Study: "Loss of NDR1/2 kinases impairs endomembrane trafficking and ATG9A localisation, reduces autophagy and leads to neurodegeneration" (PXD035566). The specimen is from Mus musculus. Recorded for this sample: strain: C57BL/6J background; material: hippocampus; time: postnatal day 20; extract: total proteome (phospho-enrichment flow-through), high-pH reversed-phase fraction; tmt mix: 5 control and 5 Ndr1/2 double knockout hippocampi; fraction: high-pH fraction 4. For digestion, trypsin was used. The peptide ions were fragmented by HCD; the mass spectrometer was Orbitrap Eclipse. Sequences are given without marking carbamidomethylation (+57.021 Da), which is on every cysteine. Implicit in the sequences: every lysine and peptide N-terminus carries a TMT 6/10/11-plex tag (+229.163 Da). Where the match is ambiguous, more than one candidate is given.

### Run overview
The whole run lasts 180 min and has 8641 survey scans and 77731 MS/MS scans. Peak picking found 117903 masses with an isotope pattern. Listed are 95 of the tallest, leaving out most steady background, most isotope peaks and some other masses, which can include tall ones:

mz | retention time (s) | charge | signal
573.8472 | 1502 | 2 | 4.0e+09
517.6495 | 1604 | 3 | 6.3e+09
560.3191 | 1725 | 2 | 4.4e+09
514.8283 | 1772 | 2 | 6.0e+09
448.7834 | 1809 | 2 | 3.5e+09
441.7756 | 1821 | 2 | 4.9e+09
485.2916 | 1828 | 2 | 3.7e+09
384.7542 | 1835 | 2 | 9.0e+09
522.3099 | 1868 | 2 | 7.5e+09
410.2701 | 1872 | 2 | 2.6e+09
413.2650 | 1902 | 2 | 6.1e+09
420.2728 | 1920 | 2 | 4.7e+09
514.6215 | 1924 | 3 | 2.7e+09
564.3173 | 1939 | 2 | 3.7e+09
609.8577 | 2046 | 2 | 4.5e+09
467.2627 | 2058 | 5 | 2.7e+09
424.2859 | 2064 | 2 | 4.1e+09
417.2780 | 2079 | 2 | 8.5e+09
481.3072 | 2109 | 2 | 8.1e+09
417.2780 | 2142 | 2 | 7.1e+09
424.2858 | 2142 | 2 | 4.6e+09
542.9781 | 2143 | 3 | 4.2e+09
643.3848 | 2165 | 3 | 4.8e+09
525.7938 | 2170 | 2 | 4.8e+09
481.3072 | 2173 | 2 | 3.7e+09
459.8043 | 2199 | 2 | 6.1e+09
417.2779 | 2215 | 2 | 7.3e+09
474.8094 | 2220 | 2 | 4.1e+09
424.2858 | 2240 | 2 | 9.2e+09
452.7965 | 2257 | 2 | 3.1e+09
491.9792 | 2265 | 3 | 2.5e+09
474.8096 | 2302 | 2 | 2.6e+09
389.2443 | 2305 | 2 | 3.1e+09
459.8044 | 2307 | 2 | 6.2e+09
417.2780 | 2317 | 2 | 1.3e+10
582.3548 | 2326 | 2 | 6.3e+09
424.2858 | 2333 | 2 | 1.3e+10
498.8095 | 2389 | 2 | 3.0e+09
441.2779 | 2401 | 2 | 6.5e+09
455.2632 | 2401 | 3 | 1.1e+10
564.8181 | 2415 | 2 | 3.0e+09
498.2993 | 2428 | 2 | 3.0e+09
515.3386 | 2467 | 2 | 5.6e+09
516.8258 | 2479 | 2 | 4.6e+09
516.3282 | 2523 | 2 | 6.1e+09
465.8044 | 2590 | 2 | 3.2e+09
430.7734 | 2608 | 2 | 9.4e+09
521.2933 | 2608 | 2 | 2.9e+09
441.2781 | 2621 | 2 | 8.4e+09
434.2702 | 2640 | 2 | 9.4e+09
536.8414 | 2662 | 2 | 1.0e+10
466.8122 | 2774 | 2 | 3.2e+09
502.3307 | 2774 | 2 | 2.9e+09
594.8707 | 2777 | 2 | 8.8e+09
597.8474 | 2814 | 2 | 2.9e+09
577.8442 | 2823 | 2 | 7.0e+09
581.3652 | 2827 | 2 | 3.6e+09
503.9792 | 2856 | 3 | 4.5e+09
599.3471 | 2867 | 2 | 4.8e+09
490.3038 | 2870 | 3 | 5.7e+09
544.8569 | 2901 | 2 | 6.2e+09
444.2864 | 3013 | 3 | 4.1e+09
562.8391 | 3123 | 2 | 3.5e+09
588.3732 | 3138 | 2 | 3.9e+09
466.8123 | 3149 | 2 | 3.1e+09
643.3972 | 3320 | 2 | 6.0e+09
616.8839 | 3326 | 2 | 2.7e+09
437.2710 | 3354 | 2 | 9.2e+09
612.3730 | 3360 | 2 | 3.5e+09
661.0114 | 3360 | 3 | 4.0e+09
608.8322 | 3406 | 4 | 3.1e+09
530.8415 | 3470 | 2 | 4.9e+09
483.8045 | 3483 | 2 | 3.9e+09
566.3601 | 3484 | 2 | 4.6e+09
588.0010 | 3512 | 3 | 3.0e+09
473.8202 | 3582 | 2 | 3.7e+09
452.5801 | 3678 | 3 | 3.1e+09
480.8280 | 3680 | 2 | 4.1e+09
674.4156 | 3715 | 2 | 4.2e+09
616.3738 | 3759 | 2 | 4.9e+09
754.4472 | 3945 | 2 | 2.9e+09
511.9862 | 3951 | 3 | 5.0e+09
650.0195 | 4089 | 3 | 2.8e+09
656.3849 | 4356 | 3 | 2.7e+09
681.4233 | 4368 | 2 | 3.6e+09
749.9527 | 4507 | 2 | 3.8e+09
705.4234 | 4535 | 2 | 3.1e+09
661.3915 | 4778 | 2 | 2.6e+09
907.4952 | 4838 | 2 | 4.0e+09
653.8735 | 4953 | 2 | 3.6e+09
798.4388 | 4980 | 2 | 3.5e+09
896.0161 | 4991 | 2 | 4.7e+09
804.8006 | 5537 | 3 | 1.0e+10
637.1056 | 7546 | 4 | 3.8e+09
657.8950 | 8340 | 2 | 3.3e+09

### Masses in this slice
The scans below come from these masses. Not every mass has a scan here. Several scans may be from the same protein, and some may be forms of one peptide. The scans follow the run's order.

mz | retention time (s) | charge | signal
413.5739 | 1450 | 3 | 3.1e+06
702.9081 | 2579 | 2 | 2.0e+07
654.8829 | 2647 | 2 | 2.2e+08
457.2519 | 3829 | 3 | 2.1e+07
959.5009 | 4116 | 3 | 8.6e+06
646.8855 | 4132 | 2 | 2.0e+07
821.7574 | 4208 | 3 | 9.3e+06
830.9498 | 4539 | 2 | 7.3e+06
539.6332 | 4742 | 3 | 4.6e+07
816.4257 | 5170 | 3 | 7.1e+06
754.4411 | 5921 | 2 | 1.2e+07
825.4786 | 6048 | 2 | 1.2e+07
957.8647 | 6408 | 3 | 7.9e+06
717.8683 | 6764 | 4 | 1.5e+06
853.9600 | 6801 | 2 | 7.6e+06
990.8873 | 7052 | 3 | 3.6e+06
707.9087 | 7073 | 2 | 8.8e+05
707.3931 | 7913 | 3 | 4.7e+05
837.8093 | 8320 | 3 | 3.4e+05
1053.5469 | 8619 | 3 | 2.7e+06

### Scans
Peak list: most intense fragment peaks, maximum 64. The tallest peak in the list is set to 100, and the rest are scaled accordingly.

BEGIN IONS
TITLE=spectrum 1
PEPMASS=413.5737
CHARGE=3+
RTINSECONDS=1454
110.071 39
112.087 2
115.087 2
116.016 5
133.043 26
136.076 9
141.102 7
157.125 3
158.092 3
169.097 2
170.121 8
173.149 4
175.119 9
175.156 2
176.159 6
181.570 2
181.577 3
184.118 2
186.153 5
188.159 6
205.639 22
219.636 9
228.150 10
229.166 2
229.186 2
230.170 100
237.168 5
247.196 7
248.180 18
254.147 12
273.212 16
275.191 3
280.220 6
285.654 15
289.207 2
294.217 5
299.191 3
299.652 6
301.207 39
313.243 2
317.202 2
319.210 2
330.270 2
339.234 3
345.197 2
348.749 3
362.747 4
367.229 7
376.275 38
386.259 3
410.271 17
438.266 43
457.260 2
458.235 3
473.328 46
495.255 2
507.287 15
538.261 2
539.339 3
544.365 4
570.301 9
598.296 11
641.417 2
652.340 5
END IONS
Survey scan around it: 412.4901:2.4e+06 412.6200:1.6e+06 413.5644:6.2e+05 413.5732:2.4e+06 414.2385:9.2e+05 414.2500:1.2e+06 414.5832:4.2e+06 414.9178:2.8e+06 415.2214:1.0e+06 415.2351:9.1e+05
Match: AHCPAPK, very strong, 98%
Protein: Plexin-A3 (Plxna3, P70208)
Identified fragments:
110.071	immonium H
133.043	immonium C(cam)
141.102	PA-CO internal
169.097	PA internal
219.636	b2²⁺
230.170	whole tag
237.168	y2²⁺
273.212	a1
299.652	b3²⁺
301.207	b1
376.275	y1
410.271	a2
438.266	b2
473.328	y2
544.365	y3
570.301	a3
598.296	b3
641.417	y4

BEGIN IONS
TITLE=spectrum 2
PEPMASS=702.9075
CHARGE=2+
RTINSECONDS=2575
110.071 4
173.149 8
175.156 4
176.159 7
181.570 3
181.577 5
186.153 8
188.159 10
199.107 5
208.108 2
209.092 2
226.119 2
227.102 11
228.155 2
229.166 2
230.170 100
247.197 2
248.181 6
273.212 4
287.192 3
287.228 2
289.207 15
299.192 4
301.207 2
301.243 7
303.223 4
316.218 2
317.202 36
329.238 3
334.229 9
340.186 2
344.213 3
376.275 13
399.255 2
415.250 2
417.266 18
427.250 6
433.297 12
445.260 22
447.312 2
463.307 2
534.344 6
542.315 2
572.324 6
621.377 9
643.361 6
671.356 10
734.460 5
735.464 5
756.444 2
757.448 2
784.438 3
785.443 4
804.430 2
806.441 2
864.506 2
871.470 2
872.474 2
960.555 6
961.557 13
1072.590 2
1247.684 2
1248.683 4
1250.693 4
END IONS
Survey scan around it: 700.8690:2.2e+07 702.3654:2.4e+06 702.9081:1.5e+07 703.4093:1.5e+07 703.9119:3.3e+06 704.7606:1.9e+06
Match: SQPELSTGK, very strong, 99%
Protein: PEX5-related protein (Pex5l, Q8C437)
Identified fragments:
230.170	whole tag
289.207	a1
317.202	b1
340.186	PEL internal
376.275	y1
417.266	a2
427.250	b2-H2O
433.297	y2
445.260	b2
534.344	y3
542.315	b3
621.377	y4
643.361	a4
671.356	b4
734.460	y5
756.444	a5
784.438	b5
871.470	b6
960.555	y7

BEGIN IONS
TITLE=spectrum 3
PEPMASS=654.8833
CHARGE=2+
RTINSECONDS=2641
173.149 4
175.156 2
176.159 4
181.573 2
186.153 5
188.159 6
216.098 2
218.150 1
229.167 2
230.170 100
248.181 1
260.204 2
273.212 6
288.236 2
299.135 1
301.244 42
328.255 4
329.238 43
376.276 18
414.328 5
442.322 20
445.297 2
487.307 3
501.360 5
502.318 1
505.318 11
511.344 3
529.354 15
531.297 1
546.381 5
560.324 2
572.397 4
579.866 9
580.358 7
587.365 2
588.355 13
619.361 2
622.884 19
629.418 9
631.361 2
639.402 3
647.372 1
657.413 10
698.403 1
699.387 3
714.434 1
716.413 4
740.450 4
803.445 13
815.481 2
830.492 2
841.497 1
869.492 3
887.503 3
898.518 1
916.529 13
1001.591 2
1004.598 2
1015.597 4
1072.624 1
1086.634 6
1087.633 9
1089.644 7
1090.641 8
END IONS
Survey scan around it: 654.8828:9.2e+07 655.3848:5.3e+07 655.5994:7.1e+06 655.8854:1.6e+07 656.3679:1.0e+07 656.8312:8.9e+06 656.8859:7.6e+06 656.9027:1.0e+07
Match: VLSQM(+15.99)EK, very strong, 99%
Protein: Aspartate aminotransferase, cytoplasmic (Got1, P05201)
Identified fragments:
230.170	whole tag
301.244	a1
329.238	b1
376.276	y1
414.328	a2
442.322	b2
487.307	y2-H2O
501.360	a3
505.318	y2
511.344	b3-H2O
529.354	b3
588.355	y3-CH4SO
622.884	precursor-CH4SO²⁺
629.418	a4
639.402	b4-H2O
657.413	b4
716.413	y4-CH4SO
740.450	b5-CH4SO
803.445	y5-CH4SO
869.492	b6-CH4SO
916.529	y6-CH4SO

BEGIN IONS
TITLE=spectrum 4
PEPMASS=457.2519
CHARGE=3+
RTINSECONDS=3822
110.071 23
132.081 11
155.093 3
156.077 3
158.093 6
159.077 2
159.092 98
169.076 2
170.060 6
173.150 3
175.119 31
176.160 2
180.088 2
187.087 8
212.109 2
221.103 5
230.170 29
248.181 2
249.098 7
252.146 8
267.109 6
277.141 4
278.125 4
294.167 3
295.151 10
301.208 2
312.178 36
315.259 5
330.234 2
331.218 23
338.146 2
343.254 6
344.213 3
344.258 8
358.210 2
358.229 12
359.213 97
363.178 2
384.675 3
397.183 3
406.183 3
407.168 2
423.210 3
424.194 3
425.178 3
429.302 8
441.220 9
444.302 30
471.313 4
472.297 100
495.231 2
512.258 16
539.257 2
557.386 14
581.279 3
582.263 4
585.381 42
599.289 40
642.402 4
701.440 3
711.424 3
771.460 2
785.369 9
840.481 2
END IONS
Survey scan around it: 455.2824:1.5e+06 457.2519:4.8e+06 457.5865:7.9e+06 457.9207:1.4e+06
Match: ELLWSAEHR, very strong, 99%
Protein: PEX5-related protein (Pex5l, Q8C437)
Identified fragments:
110.071	immonium H
158.093	y1-NH3
159.077	SA internal
159.092	immonium W
175.119	y1
212.109	y3-H2O²⁺
230.170	whole tag
249.098	EH-H2O internal
267.109	EH internal
294.167	y2-H2O
295.151	y2-NH3
312.178	y2
331.218	a1
338.146	AEH internal
359.213	b1
384.675	y6-NH3²⁺
423.210	y3-H2O
424.194	y3-NH3
425.178	SAEH internal
441.220	y3
444.302	a2
472.297	b2
495.231	y4-NH3
512.258	y4
557.386	a3
581.279	y5-H2O
582.263	y5-NH3
585.381	b3
599.289	y5
771.460	b4
785.369	y6
840.481	b5-H2O

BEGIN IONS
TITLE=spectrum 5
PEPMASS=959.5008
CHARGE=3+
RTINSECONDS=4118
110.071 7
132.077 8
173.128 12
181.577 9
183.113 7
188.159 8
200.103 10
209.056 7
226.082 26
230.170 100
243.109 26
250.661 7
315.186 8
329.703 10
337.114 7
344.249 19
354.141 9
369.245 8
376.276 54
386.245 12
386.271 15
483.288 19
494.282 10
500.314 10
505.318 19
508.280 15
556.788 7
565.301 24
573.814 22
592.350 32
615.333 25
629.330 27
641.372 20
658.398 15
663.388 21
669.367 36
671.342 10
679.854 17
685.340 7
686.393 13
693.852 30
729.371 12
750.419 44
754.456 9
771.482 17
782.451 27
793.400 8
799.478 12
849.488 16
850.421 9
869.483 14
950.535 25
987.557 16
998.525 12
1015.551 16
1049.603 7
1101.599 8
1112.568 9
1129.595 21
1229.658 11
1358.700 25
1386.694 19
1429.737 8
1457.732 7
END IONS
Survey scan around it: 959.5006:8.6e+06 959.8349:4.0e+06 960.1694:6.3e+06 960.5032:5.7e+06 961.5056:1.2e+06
Match: RNWISENQEAQNQVTVSASEK, very strong, 99%
Protein: PEX5-related protein (Pex5l, Q8C437)
Identified fragments:
200.103	AQ internal
230.170	whole tag
243.109	NQ internal
250.661	b2²⁺
376.276	y1
386.271	b1
483.288	b2-NH3
500.314	b2
505.318	y2
508.280	b6²⁺
556.788	b7-NH3²⁺
565.301	b7²⁺
592.350	y3
629.330	b8²⁺
658.398	a3
663.388	y4
669.367	b3-NH3
685.340	b9-NH3²⁺
686.393	b3
693.852	b9²⁺
729.371	b10²⁺
750.419	y5
771.482	a4
782.451	b4-NH3
793.400	b11²⁺
799.478	b4
849.488	y6
850.421	b12²⁺
869.483	b5-NH3
950.535	y7
987.557	a6
998.525	b6-NH3
1015.551	b6
1049.603	y8
1101.599	a7
1112.568	b7-NH3
1129.595	b7
1358.700	a9
1386.694	b9
1429.737	a10
1457.732	b10

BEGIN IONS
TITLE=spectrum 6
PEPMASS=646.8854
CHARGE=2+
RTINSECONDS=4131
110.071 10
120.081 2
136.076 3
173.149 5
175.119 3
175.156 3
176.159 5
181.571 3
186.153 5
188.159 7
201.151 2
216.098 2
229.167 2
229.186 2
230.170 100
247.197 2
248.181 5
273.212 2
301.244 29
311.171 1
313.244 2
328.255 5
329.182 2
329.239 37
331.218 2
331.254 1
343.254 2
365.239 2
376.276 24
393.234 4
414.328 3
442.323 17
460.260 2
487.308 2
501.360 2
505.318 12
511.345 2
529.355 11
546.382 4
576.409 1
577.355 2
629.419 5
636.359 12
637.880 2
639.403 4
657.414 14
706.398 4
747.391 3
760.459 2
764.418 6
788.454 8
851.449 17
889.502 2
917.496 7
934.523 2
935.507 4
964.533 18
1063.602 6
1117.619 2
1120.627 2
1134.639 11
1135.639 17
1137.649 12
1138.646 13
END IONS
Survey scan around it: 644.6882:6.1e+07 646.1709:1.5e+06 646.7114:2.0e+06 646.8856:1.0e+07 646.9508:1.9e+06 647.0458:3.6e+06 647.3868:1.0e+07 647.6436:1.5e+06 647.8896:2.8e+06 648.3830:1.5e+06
Against scan 3, the neutral mass is about 16.00 Da lighter. The peaks in common include scan 3's b1, b2, b3, b4, y1 and y2.
Match: VLSQMEK, very strong, 99%
Protein: Aspartate aminotransferase, cytoplasmic (Got1, P05201)
Identified fragments:
216.098	SQ internal
230.170	whole tag
301.244	a1
311.171	LSQ-H2O internal
329.182	LSQ internal
329.239	b1
376.276	y1
414.328	a2
442.323	b2
487.308	y2-H2O
501.360	a3
505.318	y2
511.345	b3-H2O
529.355	b3
629.419	a4
636.359	y3
637.880	precursor-H2O²⁺
639.403	b4-H2O
657.414	b4
747.391	y4-NH3
760.459	a5
764.418	y4
788.454	b5
851.449	y5
889.502	a6
917.496	b6
964.533	y6

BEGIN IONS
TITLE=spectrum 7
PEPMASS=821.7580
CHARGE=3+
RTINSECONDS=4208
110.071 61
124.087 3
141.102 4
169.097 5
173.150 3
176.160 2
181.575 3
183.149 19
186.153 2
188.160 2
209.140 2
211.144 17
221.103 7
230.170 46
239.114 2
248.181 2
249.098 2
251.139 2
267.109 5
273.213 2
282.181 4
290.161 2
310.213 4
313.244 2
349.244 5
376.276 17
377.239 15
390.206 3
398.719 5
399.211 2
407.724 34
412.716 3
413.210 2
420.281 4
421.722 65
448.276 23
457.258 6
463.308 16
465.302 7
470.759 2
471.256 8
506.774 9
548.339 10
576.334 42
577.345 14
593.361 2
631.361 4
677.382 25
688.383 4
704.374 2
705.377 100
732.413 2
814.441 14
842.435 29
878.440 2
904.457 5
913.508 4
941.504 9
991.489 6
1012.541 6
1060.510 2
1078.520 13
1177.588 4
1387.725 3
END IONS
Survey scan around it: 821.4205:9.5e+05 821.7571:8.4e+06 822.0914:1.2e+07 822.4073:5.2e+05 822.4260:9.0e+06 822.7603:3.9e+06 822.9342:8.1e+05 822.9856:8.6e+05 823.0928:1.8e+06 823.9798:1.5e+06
Match: FAQEHVAPLVSSM(+15.99)DENSK, very strong, 99%
Protein: Short/branched chain specific acyl-CoA dehydrogenase, mitochondrial (Acadsb, Q9DBL1)
Identified fragments:
110.071	immonium H
141.102	AP-CO internal
169.097	AP internal
183.149	PL-CO internal
211.144	PL internal
230.170	whole tag
239.114	EH-CO internal
249.098	EH-H2O internal
267.109	EH internal
282.181	APL internal
310.213	PLV internal
349.244	a1
376.276	y1
377.239	b1
412.716	b5-H2O²⁺
413.210	b5-NH3²⁺
420.281	a2
421.722	b5²⁺
448.276	b2
463.308	y2
471.256	b6²⁺
506.774	b7²⁺
548.339	a3
576.334	b3
577.345	y3
677.382	a4
688.383	y4-H2O
705.377	b4
814.441	a5
842.435	b5
904.457	y6-CH4SO
913.508	a6
941.504	b6
991.489	y7-CH4SO
1012.541	b7
1078.520	y8-CH4SO
1177.588	y9-CH4SO
1387.725	y11-CH4SO

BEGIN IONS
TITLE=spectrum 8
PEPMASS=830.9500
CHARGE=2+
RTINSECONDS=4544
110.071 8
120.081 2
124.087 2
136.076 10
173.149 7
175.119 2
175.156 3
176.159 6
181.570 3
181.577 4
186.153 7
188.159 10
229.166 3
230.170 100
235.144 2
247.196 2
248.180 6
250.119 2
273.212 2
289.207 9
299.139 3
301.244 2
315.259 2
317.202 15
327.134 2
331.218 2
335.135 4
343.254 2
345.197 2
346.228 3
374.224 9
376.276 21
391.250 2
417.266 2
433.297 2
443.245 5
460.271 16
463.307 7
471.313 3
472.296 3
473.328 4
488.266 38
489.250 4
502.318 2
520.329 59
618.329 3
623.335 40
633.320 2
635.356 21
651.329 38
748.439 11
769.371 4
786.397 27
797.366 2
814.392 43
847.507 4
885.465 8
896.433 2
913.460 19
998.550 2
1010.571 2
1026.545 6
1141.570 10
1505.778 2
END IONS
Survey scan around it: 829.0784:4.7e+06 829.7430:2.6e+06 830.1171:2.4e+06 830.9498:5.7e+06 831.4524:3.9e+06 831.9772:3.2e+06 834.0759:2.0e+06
Match: SGNYYVLN(+0.98)GSK, very strong, 99%
Protein: Short/branched chain specific acyl-CoA dehydrogenase, mitochondrial (Acadsb, Q9DBL1)
Identified fragments:
136.076	immonium Y
230.170	whole tag
289.207	a1
299.139	YY-CO internal
317.202	b1
327.134	YY internal
335.135	GNY internal
346.228	a2
374.224	b2
376.276	y1
460.271	a3
463.307	y2
488.266	b3
502.318	y3-H2O
520.329	y3
618.329	y4-NH3
623.335	a4
633.320	b4-H2O
635.356	y4
651.329	b4
748.439	y5
786.397	a5
797.366	b5-NH3
814.392	b5
847.507	y6
885.465	a6
896.433	b6-NH3
913.460	b6
998.550	a7
1010.571	y7
1026.545	b7
1141.570	b8

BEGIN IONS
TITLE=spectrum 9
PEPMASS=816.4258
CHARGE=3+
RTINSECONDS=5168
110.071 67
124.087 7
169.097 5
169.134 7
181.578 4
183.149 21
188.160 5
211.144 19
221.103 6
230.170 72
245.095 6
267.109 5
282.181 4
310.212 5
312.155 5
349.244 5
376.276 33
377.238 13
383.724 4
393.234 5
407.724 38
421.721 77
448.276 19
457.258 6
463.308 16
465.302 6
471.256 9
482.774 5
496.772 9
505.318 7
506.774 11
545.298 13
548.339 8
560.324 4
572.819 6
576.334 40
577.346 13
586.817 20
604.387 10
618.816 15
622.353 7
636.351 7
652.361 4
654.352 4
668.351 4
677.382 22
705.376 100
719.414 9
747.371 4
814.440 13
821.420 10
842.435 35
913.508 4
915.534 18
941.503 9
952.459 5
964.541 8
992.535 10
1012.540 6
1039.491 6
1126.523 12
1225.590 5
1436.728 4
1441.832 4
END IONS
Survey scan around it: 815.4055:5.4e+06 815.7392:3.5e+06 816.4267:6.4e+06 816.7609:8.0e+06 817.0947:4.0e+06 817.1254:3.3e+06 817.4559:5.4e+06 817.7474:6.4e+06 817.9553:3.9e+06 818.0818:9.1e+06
Compared with scan 7, this peptide measures about 16.00 Da lighter. Shared peaks include scan 7's b5²⁺, b6, b6²⁺, b7, b7²⁺, y1, y2 and y3.
Match: FAQEHVAPLVSSMDENSK, very strong, 99%
Protein: Short/branched chain specific acyl-CoA dehydrogenase, mitochondrial (Acadsb, Q9DBL1)
Identified fragments:
110.071	immonium H
169.097	AP internal
183.149	PL-CO internal
211.144	PL internal
230.170	whole tag
267.109	EH internal
282.181	APL internal
310.212	PLV internal
349.244	a1
376.276	y1
377.238	b1
421.721	b5²⁺
448.276	b2
463.308	y2
471.256	b6²⁺
506.774	b7²⁺
548.339	a3
560.324	y3-NH3
576.334	b3
577.346	y3
677.382	a4
705.376	b4
814.440	a5
821.420	y5
842.435	b5
913.508	a6
941.503	b6
952.459	y6
1012.540	b7
1039.491	y7
1126.523	y8
1225.590	y9
Another precursor seems to contribute: RPEGPPEPM(+15.99)VVVPVDVEK [z=3] - y2 505.318, y3 604.387, y4 719.414, y6 915.534, b7 992.535

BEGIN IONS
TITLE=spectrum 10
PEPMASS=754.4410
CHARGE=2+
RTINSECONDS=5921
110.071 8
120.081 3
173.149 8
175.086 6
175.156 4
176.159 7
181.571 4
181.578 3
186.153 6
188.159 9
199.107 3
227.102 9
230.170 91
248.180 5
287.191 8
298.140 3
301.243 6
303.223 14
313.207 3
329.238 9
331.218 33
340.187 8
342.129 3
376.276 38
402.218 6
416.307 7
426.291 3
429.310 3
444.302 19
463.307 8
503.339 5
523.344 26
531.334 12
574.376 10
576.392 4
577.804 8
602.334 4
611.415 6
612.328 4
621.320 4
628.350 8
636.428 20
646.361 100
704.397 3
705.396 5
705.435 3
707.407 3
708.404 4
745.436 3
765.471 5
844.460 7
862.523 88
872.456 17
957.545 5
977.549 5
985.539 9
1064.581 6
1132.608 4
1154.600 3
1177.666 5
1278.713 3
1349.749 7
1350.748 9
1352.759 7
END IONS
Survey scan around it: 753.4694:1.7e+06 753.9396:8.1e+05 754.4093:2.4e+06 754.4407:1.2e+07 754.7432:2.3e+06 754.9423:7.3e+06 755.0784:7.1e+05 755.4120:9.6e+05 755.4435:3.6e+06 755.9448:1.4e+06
Match: TLSDPELFK, very strong, 99%
Protein: Aspartate aminotransferase, cytoplasmic (Got1, P05201)
Identified fragments:
120.081	immonium F
199.107	PE-CO internal
227.102	PE internal
230.170	whole tag
303.223	a1
331.218	b1
340.187	PEL internal
342.129	DPE internal
376.276	y1
416.307	a2
426.291	b2-H2O
444.302	b2
503.339	a3
523.344	y2
531.334	b3
628.350	b4-H2O
636.428	y3
646.361	b4
745.436	precursor-H2O²⁺
765.471	y4
844.460	a6
862.523	y5
872.456	b6
957.545	a7
977.549	y6
985.539	b7
1064.581	y7
1132.608	b8
1177.666	y8

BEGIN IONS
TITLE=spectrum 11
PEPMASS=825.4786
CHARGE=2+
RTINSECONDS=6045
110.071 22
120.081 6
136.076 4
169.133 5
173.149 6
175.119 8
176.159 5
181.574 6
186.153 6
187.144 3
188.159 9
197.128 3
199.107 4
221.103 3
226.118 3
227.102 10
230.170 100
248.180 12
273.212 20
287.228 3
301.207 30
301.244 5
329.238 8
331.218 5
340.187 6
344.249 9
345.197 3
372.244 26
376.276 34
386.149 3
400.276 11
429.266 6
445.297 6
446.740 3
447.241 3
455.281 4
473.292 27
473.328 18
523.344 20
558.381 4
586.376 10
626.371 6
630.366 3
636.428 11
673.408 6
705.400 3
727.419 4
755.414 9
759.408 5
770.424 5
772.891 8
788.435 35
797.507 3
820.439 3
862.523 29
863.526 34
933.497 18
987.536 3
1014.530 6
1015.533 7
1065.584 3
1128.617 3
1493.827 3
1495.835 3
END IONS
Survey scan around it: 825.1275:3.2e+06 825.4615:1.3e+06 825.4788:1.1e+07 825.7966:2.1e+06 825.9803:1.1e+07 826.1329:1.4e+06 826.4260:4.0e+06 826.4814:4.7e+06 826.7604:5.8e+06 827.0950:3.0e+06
Compared with scan 10, this peptide measures about 142.08 Da heavier. The peaks in common include that scan's y1, y2, y3 and y5. Moved by the same mass: scan 10's b1 to 473.292 (b3 here), b2 to 586.376 (b4 here), b3 to 673.408 (b5 here), b4 to 788.435 (b6 here), b6 to 1014.530 (b8 here).
Match: AATLSDPELFK, very strong, 99%
Protein: Aspartate aminotransferase, cytoplasmic (Got1, P05201)
Identified fragments:
120.081	immonium F
199.107	PE-CO internal
227.102	PE internal
230.170	whole tag
273.212	a1
301.207	b1
340.187	PEL internal
344.249	a2
372.244	b2
376.276	y1
445.297	a3
455.281	b3-H2O
473.292	b3
523.344	y2
558.381	a4
586.376	b4
636.428	y3
673.408	b5
770.424	b6-H2O
788.435	b6
862.523	y5
1014.530	b8
1015.533	b8 13C

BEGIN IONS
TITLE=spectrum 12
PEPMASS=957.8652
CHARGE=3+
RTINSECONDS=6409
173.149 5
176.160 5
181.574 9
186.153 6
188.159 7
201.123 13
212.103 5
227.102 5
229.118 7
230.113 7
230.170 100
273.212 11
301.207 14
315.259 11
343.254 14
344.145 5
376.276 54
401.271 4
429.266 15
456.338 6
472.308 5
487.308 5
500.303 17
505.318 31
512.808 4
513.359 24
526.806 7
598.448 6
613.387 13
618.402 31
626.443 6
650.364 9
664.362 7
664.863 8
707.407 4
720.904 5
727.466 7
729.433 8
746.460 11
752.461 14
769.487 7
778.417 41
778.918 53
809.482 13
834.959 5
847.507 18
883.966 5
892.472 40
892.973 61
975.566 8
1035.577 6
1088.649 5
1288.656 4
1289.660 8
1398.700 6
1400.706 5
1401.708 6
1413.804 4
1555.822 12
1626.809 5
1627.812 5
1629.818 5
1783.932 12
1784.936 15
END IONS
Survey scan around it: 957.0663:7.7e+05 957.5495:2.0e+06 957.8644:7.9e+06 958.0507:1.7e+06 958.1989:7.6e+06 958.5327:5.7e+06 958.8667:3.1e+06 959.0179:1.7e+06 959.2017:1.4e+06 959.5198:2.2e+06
Match: AQALRGPETSSLDLDIQTQLEK, very strong, 99%
Protein: PEX5-related protein (Pex5l, Q8C437)
Identified fragments:
201.123	SL internal
212.103	QT-H2O internal
227.102	PE internal
229.118	LD internal
230.113	QT internal
230.170	whole tag
273.212	a1
301.207	b1
344.145	DLD internal
376.276	y1
401.271	a2
429.266	b2
472.308	a3
487.308	y2-H2O
500.303	b3
505.318	y2
526.806	b8²⁺
613.387	b4
618.402	y3
664.362	b11²⁺
664.863	b11²⁺ 13C
720.904	b12²⁺
729.433	y4-NH3
746.460	y4
752.461	b5-NH3
769.487	b5
778.417	b13²⁺
778.918	b13²⁺ 13C
809.482	b6-NH3
834.959	b14²⁺
847.507	y5
883.966	b15-NH3²⁺
892.472	b15²⁺
892.973	b15²⁺ 13C
975.566	y6
1035.577	b8-NH3
1088.649	y7
1555.822	b13
1783.932	b15
1784.936	b15 13C

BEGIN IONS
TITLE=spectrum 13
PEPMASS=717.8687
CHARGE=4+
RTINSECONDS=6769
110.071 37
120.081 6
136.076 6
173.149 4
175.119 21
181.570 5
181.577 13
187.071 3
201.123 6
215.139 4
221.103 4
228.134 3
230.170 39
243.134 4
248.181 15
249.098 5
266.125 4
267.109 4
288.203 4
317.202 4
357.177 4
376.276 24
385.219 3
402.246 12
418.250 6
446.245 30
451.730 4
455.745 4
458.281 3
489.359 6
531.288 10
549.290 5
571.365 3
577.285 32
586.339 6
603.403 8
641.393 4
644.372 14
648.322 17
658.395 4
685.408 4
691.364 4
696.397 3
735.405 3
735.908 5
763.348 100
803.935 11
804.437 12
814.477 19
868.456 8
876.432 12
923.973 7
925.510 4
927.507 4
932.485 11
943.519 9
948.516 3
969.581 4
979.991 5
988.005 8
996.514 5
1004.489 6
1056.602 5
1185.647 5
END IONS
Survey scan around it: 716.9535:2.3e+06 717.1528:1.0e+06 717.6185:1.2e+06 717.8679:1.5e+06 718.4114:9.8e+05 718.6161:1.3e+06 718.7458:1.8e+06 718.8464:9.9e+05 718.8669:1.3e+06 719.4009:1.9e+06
Match: SEMADLQQEHQREIEGLLENIR with an M+1 precursor, very strong, 99%
Protein: Kinesin-like protein KIF3A (Kif3a, P28741)
Identified fragments:
110.071	immonium H
175.119	y1
187.071	AD internal
215.139	EI-CO internal
228.134	NI internal
230.170	whole tag
243.134	EI internal
249.098	EH-H2O internal
266.125	HQ internal
267.109	EH internal
288.203	y2
317.202	b1
357.177	DLQ internal
385.219	y3-NH3
402.246	y3
418.250	a2
446.245	b2
531.288	y4
549.290	a3
577.285	b3
644.372	y5
648.322	b4
735.405	y12²⁺
735.908	y12²⁺ 13C
763.348	b5
803.935	y13²⁺
804.437	y13²⁺ 13C
814.477	y7
868.456	y14²⁺
876.432	b6
923.973	y15-NH3²⁺
925.510	y8-H2O
932.485	y15²⁺
943.519	y8
988.005	y16-NH3²⁺
996.514	y16²⁺
1004.489	b7
1056.602	y9
1185.647	y10

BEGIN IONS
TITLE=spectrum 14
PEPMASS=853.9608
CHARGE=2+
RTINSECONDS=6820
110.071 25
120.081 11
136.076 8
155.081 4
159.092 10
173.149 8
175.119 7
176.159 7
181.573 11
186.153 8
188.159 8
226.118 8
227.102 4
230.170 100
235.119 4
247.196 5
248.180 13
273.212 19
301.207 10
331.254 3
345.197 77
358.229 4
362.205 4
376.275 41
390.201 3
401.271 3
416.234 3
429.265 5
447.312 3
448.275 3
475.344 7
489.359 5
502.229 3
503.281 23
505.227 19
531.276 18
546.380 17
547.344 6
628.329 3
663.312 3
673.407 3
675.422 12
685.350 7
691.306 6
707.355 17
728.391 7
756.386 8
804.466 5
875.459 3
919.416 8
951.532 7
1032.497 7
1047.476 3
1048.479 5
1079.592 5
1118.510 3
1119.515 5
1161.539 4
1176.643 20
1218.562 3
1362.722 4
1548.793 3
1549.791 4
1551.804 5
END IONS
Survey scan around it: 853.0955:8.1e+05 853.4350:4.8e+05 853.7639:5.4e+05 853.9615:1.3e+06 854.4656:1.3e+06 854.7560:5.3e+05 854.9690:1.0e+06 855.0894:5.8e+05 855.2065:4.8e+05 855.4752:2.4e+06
Match: DWPGAFEEGLK, very strong, 99%
Protein: PEX5-related protein (Pex5l, Q8C437)
Identified fragments:
120.081	immonium F
155.081	PG internal
159.092	immonium W
226.118	PGA internal
230.170	whole tag
345.197	b1
376.275	y1
489.359	y2
502.229	PGAFE internal
503.281	a2
531.276	b2
546.380	y3
628.329	b3
675.422	y4
685.350	b4
728.391	a5
756.386	b5
804.466	y5
951.532	y6
1032.497	b7
1079.592	y8
1161.539	b8
1176.643	y9
1218.562	b9
1362.722	y10

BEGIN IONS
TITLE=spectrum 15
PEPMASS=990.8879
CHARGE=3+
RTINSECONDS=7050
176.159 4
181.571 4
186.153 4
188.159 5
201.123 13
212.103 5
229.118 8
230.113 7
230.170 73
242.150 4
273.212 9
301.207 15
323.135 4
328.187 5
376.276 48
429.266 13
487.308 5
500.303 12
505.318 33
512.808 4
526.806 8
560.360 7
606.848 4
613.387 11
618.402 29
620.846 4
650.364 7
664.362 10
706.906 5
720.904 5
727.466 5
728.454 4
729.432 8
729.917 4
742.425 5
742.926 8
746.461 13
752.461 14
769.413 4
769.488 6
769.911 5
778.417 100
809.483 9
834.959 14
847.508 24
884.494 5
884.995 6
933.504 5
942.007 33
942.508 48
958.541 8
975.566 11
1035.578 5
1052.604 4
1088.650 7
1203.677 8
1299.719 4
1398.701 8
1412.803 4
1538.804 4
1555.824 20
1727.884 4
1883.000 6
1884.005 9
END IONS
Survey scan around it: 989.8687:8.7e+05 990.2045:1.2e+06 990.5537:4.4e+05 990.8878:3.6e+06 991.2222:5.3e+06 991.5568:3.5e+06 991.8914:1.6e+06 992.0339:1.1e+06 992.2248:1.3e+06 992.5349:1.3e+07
Match: AQALRGPETSSLDLVDIQTQLEK, very strong, 99%
Protein: a variant or close relative of PEX5-related protein (Pex5l, Q8C437)
Identified fragments:
201.123	SL internal
212.103	QT-H2O internal
229.118	LD internal
230.113	QT internal
230.170	whole tag
242.150	IQ internal
273.212	a1
301.207	b1
328.187	DLV internal
376.276	y1
429.266	b2
487.308	y2-H2O
500.303	b3
505.318	y2
526.806	b8²⁺
613.387	b4
618.402	y3
620.846	b10²⁺
664.362	b11²⁺
720.904	b12²⁺
728.454	y4-H2O
729.432	y4-NH3
746.461	y4
752.461	b5-NH3
769.413	b13-H2O²⁺
769.488	b5
769.911	b13-NH3²⁺
778.417	b13²⁺
809.483	b6-NH3
834.959	b14²⁺
847.508	y5
884.494	b15²⁺
884.995	b15²⁺ 13C
942.007	b16²⁺
942.508	b16²⁺ 13C
958.541	y6-NH3
975.566	y6
1035.578	b8-NH3
1052.604	b8
1088.650	y7
1203.677	y8
1538.804	b13-NH3
1555.824	b13
1883.000	b16
1884.005	b16 13C

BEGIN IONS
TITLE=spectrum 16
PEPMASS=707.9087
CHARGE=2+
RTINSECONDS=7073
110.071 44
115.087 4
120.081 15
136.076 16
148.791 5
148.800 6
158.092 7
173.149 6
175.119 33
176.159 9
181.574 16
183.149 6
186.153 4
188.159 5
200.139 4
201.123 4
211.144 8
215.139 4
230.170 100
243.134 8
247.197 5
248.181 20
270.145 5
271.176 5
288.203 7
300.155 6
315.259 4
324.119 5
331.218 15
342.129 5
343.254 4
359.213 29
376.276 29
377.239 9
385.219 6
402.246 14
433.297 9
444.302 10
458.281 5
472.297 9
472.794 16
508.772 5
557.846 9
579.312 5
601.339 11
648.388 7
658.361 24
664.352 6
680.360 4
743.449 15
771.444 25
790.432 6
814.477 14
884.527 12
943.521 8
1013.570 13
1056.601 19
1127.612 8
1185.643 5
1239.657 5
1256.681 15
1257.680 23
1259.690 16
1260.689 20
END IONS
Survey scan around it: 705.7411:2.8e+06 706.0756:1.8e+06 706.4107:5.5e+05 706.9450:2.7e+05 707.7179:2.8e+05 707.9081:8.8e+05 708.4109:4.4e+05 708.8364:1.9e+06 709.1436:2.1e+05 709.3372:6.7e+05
Match: EIEGLLENIR, very strong, 99%
Protein: Kinesin-like protein KIF3A (Kif3a, P28741)
Identified fragments:
158.092	y1-NH3
175.119	y1
230.170	whole tag
271.176	y2-NH3
288.203	y2
300.155	IEG internal
331.218	a1
359.213	b1
385.219	y3-NH3
402.246	y3
444.302	a2
472.297	b2
601.339	b3
658.361	b4
743.449	a5
771.444	b5
814.477	y7
884.527	b6
943.521	y8
1013.570	b7
1056.601	y9
1127.612	b8

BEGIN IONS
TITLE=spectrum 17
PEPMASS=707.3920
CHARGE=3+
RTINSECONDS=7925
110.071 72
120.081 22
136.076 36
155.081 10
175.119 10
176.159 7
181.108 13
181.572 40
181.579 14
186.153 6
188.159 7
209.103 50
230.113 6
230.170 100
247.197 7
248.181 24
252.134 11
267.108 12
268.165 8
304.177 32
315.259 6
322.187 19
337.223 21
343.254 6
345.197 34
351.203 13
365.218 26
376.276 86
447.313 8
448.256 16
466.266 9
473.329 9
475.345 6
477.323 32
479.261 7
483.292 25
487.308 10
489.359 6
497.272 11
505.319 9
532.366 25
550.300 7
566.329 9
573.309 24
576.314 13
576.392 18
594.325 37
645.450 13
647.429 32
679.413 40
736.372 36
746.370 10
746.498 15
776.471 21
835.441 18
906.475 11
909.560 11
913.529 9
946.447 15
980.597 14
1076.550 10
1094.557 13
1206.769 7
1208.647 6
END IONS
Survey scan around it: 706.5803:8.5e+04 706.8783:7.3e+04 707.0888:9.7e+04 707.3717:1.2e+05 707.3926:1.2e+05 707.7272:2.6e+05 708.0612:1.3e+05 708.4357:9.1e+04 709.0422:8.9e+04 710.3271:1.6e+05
Match: N(+0.98)LDYVATSIHEAVTK, very strong, 99%
Protein: Aspartate aminotransferase, cytoplasmic (Got1, P05201)
Identified fragments:
110.071	immonium H
136.076	immonium Y
230.170	whole tag
345.197	b1
376.276	y1
477.323	y2
573.309	b3
576.392	y3
647.429	y4
736.372	b4
776.471	y5
835.441	b5
906.475	b6
913.529	y6
1076.550	b8-H2O
1094.557	b8

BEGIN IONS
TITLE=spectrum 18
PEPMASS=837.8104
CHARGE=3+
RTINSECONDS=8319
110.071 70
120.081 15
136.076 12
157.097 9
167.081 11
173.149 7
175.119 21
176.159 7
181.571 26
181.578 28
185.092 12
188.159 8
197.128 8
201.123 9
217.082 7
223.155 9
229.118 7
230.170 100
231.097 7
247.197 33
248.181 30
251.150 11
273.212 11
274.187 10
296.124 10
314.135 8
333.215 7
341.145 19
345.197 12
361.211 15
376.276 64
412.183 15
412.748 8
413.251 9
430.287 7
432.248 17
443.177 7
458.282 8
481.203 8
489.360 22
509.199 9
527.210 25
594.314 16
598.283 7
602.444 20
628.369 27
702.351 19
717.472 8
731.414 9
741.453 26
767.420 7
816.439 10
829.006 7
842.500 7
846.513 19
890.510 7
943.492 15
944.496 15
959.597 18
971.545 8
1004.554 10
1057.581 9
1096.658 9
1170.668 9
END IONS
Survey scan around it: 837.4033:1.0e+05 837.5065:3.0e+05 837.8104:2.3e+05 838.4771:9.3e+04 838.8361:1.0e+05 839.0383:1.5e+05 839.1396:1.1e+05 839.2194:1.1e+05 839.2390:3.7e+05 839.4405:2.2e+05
Match: MAPVITEETTLHLEDIIK, very strong, 99%
Protein: U3 small nucleolar ribonucleoprotein protein MPP10 (Mphosph10, Q810V0)
Identified fragments:
110.071	immonium H
230.170	whole tag
333.215	a1
361.211	b1
376.276	y1
432.248	b2
489.360	y2
602.444	y3
628.369	b4
717.472	y4
741.453	b5
842.500	b6
846.513	y5
959.597	y6
971.545	b7
1096.658	y7

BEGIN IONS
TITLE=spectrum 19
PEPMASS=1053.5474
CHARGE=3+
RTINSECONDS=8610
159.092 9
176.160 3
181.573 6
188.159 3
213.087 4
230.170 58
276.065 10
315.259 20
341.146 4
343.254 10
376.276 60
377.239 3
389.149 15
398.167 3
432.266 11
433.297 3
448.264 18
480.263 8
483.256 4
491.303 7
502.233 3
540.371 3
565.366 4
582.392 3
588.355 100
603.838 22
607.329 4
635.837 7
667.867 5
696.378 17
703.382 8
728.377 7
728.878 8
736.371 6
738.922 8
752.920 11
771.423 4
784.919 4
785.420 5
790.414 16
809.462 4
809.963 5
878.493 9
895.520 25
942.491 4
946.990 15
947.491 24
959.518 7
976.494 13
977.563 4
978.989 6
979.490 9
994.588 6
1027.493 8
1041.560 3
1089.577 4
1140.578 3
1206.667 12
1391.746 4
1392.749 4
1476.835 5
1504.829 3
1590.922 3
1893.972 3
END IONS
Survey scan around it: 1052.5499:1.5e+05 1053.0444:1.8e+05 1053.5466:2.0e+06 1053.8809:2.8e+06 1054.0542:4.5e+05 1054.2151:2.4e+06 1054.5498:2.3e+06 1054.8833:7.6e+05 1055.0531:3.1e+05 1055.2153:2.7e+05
Match: IM(+15.99)RPTDVPDQGLLCDLLWSDPDK, very strong, 99%
Protein: Serine/threonine-protein phosphatase PP1-alpha catalytic subunit (Ppp1ca, P62137) (or a close relative)
Identified fragments:
159.092	immonium W
213.087	PD internal
230.170	whole tag
276.065	CD internal
315.259	a1
341.146	PDQ internal
343.254	b1
376.276	y1
389.149	LCD internal
398.167	PDQG internal
480.263	b6²⁺
491.303	y2
502.233	LLCD internal
582.392	b3-CH4SO
588.355	y3
635.837	b9²⁺
703.382	y4
728.377	b11²⁺
728.878	b11²⁺ 13C
784.919	b12²⁺
785.420	b12²⁺ 13C
790.414	y5
895.520	b6-CH4SO
942.491	b6-NH3
959.518	b6
976.494	y6
978.989	b15²⁺
979.490	b15²⁺ 13C
994.588	b7-CH4SO
1041.560	b7-NH3
1089.577	y7
1206.667	b9-CH4SO
1391.746	b11-CH4SO
1392.749	b11-CH4SO 13C
1504.829	b12-CH4SO

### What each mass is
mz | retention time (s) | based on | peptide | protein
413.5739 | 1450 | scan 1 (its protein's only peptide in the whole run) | AHCPAPK | Plxna3 (rests on one peptide)
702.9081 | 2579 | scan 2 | SQPELSTGK | Pex5l
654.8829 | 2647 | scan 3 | VLSQM(+15.99)EK | Got1
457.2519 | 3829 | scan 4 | ELLWSAEHR | Pex5l
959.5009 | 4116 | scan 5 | RNWISENQEAQNQVTVSASEK | Pex5l
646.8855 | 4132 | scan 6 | VLSQMEK | Got1
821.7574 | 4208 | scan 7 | FAQEHVAPLVSSM(+15.99)DENSK | Acadsb
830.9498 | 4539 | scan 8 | SGNYYVLN(+0.98)GSK | Acadsb
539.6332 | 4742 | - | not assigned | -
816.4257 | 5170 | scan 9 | FAQEHVAPLVSSMDENSK | Acadsb
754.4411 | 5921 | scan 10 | TLSDPELFK | Got1
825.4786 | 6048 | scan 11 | AATLSDPELFK | Got1
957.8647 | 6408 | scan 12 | AQALRGPETSSLDLDIQTQLEK | Pex5l
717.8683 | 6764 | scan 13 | SEMADLQQEHQREIEGLLENIR with an M+1 precursor | Kif3a
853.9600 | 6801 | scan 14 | DWPGAFEEGLK | Pex5l
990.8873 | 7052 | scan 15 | AQALRGPETSSLDLVDIQTQLEK | a variant or close relative of Pex5l
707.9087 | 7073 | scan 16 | EIEGLLENIR | Kif3a
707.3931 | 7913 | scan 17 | N(+0.98)LDYVATSIHEAVTK | Got1
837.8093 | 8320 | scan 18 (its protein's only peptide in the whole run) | MAPVITEETTLHLEDIIK | Mphosph10 (rests on one peptide)
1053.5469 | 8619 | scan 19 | IM(+15.99)RPTDVPDQGLLCDLLWSDPDK | Ppp1ca (or a close relative)

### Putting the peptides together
- Scans 2, 4, 5, 12, 14 and 15: 6 peptides of PEX5-related protein (Pex5l, Q8C437) or of its close relatives.
- Scans 3, 6, 10, 11 and 17: 4 peptides of Aspartate aminotransferase, cytoplasmic (Got1, P05201). These scans cover residues 284-290, 308-318 and 397-411 of its 413 residues.
- Scans 7, 8 and 9: 2 peptides of Short/branched chain specific acyl-CoA dehydrogenase, mitochondrial (Acadsb, Q9DBL1). These scans cover residues 71-88 and 195-205 of its 432 residues.
- Scans 13 and 16: 2 peptides of Kinesin-like protein KIF3A (Kif3a, P28741). These scans cover residues 560-581 of its 701 residues.